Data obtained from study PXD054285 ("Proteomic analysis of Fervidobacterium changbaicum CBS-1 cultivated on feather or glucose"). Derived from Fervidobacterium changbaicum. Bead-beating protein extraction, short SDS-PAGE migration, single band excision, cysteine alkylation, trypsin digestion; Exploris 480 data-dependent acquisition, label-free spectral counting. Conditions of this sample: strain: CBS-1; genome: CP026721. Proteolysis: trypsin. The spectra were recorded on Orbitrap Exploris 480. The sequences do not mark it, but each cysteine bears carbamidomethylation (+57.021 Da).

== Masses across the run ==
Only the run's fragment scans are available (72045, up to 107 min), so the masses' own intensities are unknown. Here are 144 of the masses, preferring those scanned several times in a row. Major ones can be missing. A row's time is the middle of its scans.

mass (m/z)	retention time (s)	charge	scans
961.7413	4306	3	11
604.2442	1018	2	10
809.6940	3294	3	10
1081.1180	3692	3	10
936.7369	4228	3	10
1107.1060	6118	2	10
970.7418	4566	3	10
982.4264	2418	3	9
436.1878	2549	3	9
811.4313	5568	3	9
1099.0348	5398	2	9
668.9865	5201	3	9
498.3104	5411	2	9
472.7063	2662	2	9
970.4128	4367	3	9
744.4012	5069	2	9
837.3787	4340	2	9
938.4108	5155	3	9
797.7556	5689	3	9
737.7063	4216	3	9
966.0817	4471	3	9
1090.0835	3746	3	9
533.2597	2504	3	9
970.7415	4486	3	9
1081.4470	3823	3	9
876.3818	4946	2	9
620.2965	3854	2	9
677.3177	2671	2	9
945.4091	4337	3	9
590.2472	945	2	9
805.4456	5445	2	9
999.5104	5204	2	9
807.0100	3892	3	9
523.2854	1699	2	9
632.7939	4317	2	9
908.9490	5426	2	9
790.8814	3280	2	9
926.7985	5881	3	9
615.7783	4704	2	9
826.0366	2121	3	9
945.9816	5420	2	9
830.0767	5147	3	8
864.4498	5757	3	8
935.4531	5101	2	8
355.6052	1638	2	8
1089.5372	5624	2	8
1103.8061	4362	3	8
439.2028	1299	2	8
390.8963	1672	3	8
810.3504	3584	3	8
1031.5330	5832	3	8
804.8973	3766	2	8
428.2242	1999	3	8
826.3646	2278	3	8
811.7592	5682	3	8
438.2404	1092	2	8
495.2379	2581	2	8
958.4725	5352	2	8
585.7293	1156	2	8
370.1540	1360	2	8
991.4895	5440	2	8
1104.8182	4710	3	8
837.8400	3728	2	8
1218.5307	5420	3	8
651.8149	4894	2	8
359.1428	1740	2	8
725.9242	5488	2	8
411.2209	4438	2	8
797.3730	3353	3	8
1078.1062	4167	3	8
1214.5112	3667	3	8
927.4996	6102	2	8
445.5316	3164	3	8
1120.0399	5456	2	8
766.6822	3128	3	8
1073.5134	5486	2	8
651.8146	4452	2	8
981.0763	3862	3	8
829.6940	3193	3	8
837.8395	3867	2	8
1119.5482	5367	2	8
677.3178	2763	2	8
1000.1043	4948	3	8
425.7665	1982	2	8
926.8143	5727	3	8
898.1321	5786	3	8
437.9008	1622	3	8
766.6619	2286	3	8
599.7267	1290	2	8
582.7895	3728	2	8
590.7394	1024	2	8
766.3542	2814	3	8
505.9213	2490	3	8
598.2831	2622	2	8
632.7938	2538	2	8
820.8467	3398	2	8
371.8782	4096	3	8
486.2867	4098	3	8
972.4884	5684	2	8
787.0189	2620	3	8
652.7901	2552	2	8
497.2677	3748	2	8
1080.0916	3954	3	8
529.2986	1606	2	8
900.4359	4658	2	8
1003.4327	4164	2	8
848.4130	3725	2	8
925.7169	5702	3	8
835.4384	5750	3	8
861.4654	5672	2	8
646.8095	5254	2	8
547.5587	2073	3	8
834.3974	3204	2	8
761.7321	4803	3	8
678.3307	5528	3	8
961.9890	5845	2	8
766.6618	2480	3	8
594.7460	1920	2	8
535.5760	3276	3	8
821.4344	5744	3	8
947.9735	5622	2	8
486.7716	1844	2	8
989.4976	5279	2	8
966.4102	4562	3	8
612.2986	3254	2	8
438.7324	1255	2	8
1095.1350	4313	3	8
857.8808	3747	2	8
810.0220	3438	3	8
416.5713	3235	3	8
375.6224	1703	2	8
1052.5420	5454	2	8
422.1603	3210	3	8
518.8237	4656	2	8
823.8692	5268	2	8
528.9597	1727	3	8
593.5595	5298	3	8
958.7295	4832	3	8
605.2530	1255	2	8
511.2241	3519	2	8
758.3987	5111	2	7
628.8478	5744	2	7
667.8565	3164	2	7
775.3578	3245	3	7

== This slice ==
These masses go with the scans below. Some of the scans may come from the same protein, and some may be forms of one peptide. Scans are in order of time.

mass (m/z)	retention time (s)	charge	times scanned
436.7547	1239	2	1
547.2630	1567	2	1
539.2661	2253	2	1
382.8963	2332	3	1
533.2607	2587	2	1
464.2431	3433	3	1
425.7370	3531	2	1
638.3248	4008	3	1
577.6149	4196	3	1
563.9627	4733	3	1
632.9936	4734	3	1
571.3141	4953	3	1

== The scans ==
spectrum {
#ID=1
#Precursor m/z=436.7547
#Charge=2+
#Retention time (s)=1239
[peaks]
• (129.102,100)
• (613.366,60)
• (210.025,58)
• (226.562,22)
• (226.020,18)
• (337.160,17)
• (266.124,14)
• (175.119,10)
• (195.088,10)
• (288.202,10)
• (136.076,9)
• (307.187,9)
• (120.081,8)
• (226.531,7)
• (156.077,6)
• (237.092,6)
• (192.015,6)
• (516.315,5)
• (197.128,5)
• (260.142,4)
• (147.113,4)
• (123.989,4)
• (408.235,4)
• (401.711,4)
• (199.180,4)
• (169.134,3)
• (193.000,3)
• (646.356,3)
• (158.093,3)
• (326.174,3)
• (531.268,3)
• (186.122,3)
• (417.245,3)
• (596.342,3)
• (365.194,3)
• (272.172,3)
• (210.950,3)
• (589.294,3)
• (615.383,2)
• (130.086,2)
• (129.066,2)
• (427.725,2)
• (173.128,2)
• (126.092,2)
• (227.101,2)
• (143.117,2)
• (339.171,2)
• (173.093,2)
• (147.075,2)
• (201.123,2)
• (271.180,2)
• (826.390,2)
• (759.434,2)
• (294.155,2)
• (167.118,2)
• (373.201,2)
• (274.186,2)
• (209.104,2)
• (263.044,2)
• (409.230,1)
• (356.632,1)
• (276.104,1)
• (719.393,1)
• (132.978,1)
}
Best hit: MKPVEIR [highly likely, 85%] or anything else [less likely, 15%]
Protein: Large ribosomal subunit protein uL29 (rpmC, A0ABX5QSJ6)
Annotation:
- y1-NH3, 158.093
- y1, 175.119
- b2, 260.142
- y2, 288.202
- y5²⁺, 307.187
- y3, 417.245
- y4, 516.315
- y5-NH3, 596.342
- y5, 613.366

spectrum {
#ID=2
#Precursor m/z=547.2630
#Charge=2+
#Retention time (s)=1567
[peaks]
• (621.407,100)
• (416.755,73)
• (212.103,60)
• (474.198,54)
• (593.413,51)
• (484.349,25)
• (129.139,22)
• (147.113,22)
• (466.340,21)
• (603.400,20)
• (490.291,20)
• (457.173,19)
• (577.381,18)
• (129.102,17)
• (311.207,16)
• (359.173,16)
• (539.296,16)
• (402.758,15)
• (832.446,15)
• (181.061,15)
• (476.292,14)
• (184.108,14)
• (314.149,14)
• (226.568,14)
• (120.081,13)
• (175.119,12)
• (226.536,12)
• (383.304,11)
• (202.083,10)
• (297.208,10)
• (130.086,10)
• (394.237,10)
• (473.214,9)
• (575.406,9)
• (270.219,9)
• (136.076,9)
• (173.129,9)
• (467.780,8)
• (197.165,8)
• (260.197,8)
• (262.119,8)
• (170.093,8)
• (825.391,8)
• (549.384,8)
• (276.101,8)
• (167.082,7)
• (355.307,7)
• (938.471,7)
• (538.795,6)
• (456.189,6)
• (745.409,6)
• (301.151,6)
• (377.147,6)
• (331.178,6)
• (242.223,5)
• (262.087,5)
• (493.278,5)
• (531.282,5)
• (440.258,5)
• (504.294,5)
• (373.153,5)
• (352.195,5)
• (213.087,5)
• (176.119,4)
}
Best hit: NM(ox)SNEELLK [highly likely, 90%]
Protein: Large ribosomal subunit protein uL29 (rpmC, A0ABX5QSJ6)
Annotation:
- y1-H2O, 129.102
- y1-NH3, 130.086
- y1, 147.113
- y2, 260.197
- b2, 262.087
- y6, 745.409
- y7, 832.446

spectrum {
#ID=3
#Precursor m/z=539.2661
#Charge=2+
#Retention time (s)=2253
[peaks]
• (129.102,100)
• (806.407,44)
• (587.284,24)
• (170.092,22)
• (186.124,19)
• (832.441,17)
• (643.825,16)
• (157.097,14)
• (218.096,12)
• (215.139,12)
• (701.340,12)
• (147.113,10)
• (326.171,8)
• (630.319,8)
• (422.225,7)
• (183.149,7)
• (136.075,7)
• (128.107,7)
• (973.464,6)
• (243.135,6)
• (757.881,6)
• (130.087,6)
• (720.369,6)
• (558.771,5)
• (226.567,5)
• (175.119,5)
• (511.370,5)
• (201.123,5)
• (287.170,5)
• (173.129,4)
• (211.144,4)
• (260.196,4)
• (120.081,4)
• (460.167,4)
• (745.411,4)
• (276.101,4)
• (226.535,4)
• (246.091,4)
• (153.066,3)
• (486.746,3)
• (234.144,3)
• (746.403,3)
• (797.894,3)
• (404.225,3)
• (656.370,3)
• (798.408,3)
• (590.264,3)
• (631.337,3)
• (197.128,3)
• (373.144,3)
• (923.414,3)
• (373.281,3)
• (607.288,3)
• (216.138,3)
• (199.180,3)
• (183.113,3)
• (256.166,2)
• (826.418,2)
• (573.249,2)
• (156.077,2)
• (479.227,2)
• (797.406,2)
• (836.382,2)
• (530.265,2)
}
Against scan 2, the neutral mass is about 15.99 Da lighter. The peaks in common include that scan's y1, y2, y6 and y7. Moved by the same mass: that scan's b2 to 246.091.
Best hit: NMSNEELLK [highly likely, 90%]
Protein: Large ribosomal subunit protein uL29 (rpmC, A0ABX5QSJ6)
Annotation:
- y1-H2O, 129.102
- y1-NH3, 130.087
- y1, 147.113
- a2, 218.096
- b2, 246.091
- y2, 260.196
- y3, 373.281
- parent-H2O²⁺, 530.265
- y6, 745.411
- y7, 832.441

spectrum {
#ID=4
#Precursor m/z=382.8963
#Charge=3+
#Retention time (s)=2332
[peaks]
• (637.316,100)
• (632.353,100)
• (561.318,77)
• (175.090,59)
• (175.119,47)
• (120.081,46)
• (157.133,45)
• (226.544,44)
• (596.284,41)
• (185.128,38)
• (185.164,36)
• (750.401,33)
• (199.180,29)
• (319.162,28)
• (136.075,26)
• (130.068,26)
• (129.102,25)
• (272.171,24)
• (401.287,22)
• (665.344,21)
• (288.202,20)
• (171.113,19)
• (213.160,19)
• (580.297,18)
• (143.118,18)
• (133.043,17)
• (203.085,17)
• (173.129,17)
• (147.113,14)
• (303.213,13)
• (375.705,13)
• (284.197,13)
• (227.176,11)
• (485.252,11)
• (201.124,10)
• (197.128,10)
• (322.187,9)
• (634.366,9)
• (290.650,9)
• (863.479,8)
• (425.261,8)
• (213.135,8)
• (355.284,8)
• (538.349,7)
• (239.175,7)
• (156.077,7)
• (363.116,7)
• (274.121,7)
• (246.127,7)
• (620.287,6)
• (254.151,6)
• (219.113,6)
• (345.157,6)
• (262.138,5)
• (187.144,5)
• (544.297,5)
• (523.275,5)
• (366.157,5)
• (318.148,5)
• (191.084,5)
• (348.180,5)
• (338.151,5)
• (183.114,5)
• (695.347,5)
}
Best hit: LAVLLGGGGHPR [almost certain, 99%]
Protein: Bifunctional oligoribonuclease/PAP phosphatase NrnA (CBS1_02105, A0ABX5QQI5)
Annotation:
- a2, 157.133
- y1, 175.119
- b2, 185.128
- y5²⁺, 262.138
- y2, 272.171
- b3, 284.197
- y6²⁺, 290.650
- y7²⁺, 319.162
- y8²⁺, 375.705
- y5, 523.275
- y6, 580.297
- y7-NH3, 620.287
- y7, 637.316
- y8, 750.401
- y9, 863.479

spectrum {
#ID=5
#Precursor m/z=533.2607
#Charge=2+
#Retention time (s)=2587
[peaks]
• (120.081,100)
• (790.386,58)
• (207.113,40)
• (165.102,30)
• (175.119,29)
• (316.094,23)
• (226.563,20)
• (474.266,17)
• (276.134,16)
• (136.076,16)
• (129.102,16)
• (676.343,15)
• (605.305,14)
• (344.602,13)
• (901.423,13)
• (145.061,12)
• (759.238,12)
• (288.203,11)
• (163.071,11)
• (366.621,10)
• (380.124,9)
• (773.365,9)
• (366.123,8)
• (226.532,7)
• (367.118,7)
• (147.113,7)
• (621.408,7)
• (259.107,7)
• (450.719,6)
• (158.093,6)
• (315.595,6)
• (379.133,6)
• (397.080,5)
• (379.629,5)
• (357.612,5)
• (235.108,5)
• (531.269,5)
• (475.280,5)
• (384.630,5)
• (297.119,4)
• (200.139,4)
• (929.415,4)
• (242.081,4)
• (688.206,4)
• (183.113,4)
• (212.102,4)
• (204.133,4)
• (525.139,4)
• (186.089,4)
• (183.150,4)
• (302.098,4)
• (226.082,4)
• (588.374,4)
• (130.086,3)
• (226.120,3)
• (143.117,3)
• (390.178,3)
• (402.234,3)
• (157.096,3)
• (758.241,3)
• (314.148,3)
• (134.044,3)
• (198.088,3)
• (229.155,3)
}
Best hit: FQNAMGELR [almost certain, 99%]
Protein: Large ribosomal subunit protein uL29 (rpmC, A0ABX5QSJ6)
Annotation:
- Imm-F, 120.081
- y1-NH3, 158.093
- y1, 175.119
- b2-NH3, 259.107
- b2, 276.134
- y2, 288.203
- internal QNA, 314.148
- b3, 390.178
- y8-H2O²⁺, 450.719
- y4, 474.266
- y5, 605.305
- y6, 676.343
- y7-NH3, 773.365
- y7, 790.386
- y8-NH3, 901.423

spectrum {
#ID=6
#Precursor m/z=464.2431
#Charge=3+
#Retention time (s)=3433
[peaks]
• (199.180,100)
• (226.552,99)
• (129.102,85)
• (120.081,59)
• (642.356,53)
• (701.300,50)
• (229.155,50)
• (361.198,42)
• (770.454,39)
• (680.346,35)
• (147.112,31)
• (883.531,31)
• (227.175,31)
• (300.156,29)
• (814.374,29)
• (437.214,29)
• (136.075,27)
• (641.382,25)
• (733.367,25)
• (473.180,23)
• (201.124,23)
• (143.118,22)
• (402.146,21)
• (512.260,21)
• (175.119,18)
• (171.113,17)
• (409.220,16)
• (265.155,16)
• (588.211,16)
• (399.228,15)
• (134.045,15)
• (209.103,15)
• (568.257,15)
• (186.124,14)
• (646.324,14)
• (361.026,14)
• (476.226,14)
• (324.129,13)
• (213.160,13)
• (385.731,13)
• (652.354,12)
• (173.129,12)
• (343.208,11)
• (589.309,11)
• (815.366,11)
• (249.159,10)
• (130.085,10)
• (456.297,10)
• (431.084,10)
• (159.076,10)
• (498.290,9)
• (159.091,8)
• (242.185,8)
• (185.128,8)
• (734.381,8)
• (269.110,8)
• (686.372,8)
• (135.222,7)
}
Best hit: LGKEVMSGIDWR [highly likely, 90%]
Protein: Bifunctional oligoribonuclease/PAP phosphatase NrnA (CBS1_02105, A0ABX5QQI5)
Annotation:
- a2, 143.118
- Imm-W, 159.091
- b2, 171.113
- y1, 175.119
- y2, 361.198
- y3, 476.226
- y4, 589.309
- y5, 646.324
- y6, 733.367

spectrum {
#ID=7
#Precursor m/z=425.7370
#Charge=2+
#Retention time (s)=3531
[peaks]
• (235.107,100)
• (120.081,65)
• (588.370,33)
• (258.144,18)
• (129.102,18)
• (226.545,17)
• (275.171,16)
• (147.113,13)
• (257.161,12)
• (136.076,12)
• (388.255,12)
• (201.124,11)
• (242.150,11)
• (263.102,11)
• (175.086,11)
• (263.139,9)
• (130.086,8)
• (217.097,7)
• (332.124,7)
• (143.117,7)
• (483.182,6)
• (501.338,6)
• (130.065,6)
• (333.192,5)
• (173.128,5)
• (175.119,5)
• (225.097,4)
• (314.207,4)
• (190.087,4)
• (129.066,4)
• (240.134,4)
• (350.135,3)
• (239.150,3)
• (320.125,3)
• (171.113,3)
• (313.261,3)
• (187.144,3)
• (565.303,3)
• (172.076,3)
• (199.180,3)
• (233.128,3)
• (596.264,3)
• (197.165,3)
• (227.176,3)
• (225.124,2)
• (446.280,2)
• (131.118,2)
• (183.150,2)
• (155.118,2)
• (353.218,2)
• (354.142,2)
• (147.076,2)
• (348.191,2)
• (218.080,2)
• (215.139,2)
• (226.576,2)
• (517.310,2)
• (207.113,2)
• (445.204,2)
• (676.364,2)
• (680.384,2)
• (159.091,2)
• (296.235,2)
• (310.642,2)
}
Best hit: DFSLIQK [almost certain, 98%]
Protein: Large ribosomal subunit protein uL29 (rpmC, A0ABX5QSJ6)
Annotation:
- Imm-F, 120.081
- y1-H2O, 129.102
- y1-NH3, 130.086
- y1, 147.113
- internal SL-CO, 173.128
- internal LI-CO, 199.180
- internal SL, 201.124
- internal LI, 227.176
- a2, 235.107
- internal IQ, 242.150
- y2-H2O, 257.161
- y2-NH3, 258.144
- b2, 263.102
- y2, 275.171
- internal SLI, 314.207
- b3-H2O, 332.124
- internal FSL, 348.191
- b3, 350.135
- y3, 388.255
- b4-H2O, 445.204
- y4, 501.338
- y5, 588.370

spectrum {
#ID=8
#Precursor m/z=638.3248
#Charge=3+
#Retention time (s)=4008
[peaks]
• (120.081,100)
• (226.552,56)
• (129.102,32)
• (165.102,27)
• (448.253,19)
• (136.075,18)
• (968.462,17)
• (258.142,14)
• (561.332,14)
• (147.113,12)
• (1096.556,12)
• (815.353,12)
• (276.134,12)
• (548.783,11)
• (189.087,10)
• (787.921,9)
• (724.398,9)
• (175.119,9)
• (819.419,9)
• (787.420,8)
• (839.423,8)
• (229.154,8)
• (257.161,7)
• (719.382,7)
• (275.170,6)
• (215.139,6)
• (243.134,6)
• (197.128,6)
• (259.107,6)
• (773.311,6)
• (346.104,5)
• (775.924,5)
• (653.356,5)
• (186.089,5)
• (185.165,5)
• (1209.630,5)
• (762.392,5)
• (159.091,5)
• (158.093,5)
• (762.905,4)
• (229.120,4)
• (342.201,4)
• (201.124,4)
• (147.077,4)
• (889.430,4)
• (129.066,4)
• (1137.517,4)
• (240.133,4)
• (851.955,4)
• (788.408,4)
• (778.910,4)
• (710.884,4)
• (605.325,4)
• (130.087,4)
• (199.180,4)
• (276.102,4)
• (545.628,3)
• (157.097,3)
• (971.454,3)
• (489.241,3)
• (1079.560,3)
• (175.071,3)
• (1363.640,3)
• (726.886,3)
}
Best hit: FQNAM(ox)GELRDFSLIQK [highly likely, 90%]
Protein: Large ribosomal subunit protein uL29 (rpmC, A0ABX5QSJ6)
Annotation:
- Imm-F, 120.081
- y1-H2O, 129.102
- y1-NH3, 130.087
- y1, 147.113
- y2-H2O, 257.161
- y2-NH3, 258.142
- b2-NH3, 259.107
- y2, 275.170
- internal AM(ox)G, 276.102
- b2, 276.134
- y11²⁺, 653.356
- y12²⁺, 726.886
- y13²⁺, 762.392
- y14-CH4SO²⁺, 787.420
- y14-CH4SO²⁺ isotope, 787.921
- y14²⁺, 819.419
Another precursor seems to contribute: DTM(ox)LEVIKEDYITTAR, 3+, precursor 638.66. Ions: y1 175.119, y4 448.253, y5 561.332, y6 724.398, y7 839.423, y8 968.462, y9 1096.556

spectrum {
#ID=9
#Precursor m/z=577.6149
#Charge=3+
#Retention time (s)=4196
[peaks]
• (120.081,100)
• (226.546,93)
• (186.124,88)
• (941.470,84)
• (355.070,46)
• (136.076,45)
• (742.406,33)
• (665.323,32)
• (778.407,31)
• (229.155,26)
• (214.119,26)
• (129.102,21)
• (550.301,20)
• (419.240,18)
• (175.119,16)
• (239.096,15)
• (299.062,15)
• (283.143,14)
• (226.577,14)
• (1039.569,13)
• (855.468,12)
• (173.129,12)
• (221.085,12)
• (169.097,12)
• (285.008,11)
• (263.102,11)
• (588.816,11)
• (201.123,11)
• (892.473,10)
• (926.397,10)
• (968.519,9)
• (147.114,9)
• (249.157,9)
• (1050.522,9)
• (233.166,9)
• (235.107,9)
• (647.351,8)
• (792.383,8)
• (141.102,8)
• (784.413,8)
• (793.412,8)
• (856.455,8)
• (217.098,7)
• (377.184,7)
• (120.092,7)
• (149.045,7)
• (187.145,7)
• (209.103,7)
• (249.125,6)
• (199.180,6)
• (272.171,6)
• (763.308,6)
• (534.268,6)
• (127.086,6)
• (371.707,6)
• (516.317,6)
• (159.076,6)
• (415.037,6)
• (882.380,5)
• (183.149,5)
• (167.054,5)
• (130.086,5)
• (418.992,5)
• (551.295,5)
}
Best hit: FDEYHALAHLDFPR [almost certain, 99%]
Protein: Histidinol-phosphatase (CBS1_09985, A0AAE5XDS4)
Annotation:
- Imm-F, 120.081
- Imm-Y, 136.076
- y1, 175.119
- a2, 235.107
- b2, 263.102
- y2, 272.171
- y3, 419.240
- y4, 534.268
- y10²⁺, 588.816
- y5, 647.351
- b6, 763.308
- y6, 784.413
- y13²⁺, 792.383
- y9, 1039.569
Another precursor seems to contribute: NVYIDFVER, 2+, precursor 577.80. Ions: b2 214.119, b3 377.184, y4 550.301, y5 665.323, y6 778.407, y7 941.470

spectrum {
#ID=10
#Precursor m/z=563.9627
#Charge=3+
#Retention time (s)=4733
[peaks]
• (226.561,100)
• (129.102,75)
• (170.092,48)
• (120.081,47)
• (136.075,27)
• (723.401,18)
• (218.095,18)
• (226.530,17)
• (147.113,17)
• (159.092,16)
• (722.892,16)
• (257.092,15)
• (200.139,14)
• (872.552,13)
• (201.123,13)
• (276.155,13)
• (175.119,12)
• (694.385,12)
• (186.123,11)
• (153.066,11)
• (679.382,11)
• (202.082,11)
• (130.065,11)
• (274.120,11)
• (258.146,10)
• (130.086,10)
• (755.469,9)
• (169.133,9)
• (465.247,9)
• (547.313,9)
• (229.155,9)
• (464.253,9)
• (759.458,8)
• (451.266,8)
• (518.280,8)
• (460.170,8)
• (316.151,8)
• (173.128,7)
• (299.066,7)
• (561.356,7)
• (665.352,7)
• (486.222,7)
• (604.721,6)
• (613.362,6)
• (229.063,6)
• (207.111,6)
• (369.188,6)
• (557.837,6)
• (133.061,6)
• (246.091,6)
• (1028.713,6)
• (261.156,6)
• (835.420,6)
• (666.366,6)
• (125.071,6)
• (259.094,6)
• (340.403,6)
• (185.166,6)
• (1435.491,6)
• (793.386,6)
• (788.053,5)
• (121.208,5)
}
Relative to scan 3, the neutral mass is about 612.35 Da heavier. The peaks in common include that scan's b2 and y1. Moved by the same mass: scan 3's y2 to 872.552 (y7 here).
Best hit: NMSNEELLKLLEEK [almost certain, 99%]
Protein: Large ribosomal subunit protein uL29 (rpmC, A0ABX5QSJ6)
Annotation:
- y1-H2O, 129.102
- y1-NH3, 130.086
- y1, 147.113
- a2, 218.095
- b2-NH3, 229.063
- b2, 246.091
- y2-H2O, 258.146
- y2, 276.155
- y4, 518.280
- y9²⁺, 557.837
- y5-H2O, 613.362
- y11²⁺, 679.382
- y12²⁺, 722.892
- y12²⁺ isotope, 723.401
- y6, 759.458
- y7, 872.552

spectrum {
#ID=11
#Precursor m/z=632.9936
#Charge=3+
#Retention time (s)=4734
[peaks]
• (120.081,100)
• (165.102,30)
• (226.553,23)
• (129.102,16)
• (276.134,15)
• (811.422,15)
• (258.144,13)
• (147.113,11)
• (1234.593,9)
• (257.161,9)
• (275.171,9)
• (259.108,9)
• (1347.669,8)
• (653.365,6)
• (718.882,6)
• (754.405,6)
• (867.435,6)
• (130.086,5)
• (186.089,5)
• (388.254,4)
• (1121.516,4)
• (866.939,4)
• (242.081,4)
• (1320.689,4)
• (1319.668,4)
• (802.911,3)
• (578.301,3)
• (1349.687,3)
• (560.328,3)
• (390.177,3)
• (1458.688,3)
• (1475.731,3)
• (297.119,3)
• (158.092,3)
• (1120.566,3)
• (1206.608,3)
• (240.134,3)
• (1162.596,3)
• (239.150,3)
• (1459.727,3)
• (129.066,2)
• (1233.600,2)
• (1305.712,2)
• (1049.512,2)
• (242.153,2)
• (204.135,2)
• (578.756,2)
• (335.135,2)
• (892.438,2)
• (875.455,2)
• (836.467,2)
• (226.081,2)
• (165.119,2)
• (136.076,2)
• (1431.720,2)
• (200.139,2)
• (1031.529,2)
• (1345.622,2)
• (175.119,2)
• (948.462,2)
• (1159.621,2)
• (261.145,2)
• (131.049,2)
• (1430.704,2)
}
Compared with scan 8, this peptide measures about 15.99 Da lighter. The peaks in common include scan 8's b2, y1, y2 and y11²⁺. Moved by the same mass, divided by the ion's charge: scan 8's y12²⁺ to 718.882, y13²⁺ to 754.405, y14²⁺ to 811.422.
Best hit: FQNAMGELRDFSLIQK [almost certain, 99%]
Protein: Large ribosomal subunit protein uL29 (rpmC, A0ABX5QSJ6)
Annotation:
- Imm-F, 120.081
- y1-H2O, 129.102
- y1-NH3, 130.086
- y1, 147.113
- internal NA-CO, 158.092
- internal NA, 186.089
- y2-H2O, 257.161
- y2-NH3, 258.144
- b2-NH3, 259.108
- y2, 275.171
- b2, 276.134
- y3, 388.254
- b3, 390.177
- y9²⁺, 560.328
- y11²⁺, 653.365
- y12²⁺, 718.882
- y13²⁺, 754.405
- y14²⁺, 811.422
- y15²⁺, 875.455
- y11, 1305.712

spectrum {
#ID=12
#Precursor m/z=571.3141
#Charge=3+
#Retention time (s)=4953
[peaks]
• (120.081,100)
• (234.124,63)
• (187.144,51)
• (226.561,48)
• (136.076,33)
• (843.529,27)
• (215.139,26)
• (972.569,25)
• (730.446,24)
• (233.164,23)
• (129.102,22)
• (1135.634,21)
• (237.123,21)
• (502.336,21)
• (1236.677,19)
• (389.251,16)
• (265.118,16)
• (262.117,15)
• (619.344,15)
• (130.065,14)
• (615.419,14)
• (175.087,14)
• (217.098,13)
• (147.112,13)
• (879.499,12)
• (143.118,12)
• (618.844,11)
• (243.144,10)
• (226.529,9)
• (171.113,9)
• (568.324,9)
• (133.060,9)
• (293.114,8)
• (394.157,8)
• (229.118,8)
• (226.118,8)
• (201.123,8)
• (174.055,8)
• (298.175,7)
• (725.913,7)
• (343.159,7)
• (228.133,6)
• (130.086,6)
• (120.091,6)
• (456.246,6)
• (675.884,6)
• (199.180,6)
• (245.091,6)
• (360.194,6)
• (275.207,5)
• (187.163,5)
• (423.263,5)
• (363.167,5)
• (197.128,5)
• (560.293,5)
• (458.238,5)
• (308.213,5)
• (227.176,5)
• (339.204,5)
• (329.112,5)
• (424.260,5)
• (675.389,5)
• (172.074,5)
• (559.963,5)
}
Best hit: NFTLTYELDILNKK [almost certain, 99%]
Protein: Phage protein (CBS1_03995, A0ABX5QRB5)
Annotation:
- Imm-F, 120.081
- y1-H2O, 129.102
- y1-NH3, 130.086
- Imm-Y, 136.076
- y1, 147.112
- internal TL-CO, 187.144
- internal TL-H2O, 197.128
- internal IL-CO, 199.180
- internal LD-CO, 201.123
- internal TL, 215.139
- internal IL, 227.176
- internal LN, 228.133
- internal LD, 229.118
- a2, 234.124
- internal TY-CO, 237.123
- internal NK, 243.144
- b2-NH3, 245.091
- b2, 262.117
- internal TY, 265.118
- y2, 275.207
- internal YE, 293.114
- y5²⁺, 308.213
- b3, 363.167
- y3, 389.251
- internal DILN, 456.246
- b4-H2O, 458.238
- y4, 502.336
- y9²⁺, 568.324
- y5, 615.419
- y10²⁺, 618.844
- y10²⁺ isotope, 619.344
- y11²⁺, 675.389
- y12²⁺, 725.913
- y6, 730.446
- y7, 843.529
- y8, 972.569
- y9, 1135.634
- y10, 1236.677

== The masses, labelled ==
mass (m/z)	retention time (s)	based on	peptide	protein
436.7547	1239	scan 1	MKPVEIR	rpmC
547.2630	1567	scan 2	NM(ox)SNEELLK	rpmC
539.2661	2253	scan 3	NMSNEELLK	rpmC
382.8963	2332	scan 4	LAVLLGGGGHPR	Bifunctional oligoribonuclease/PAP phosphatase NrnA (A0ABX5QQI5)
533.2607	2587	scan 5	FQNAMGELR	rpmC
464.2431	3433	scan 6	LGKEVMSGIDWR	Bifunctional oligoribonuclease/PAP phosphatase NrnA (A0ABX5QQI5)
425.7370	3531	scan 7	DFSLIQK	rpmC
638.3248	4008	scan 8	FQNAM(ox)GELRDFSLIQK	rpmC
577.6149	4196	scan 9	FDEYHALAHLDFPR	Histidinol-phosphatase (A0AAE5XDS4)
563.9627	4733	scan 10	NMSNEELLKLLEEK	rpmC
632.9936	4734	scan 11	FQNAMGELRDFSLIQK	rpmC
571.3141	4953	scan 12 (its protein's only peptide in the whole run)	NFTLTYELDILNKK	Phage protein (A0ABX5QRB5) (rests on one peptide)

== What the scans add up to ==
- Scans 1, 2, 3, 5, 7, 8, 10 and 11: 6 peptides of Large ribosomal subunit protein uL29 (rpmC, A0ABX5QSJ6). These scans cover residues 1-21 and 30-45 of its 66 residues.
- Scans 4 and 6: 2 peptides of Bifunctional oligoribonuclease/PAP phosphatase NrnA (CBS1_02105, A0ABX5QQI5). These scans cover residues 44-55 and 285-296 of its 332 residues.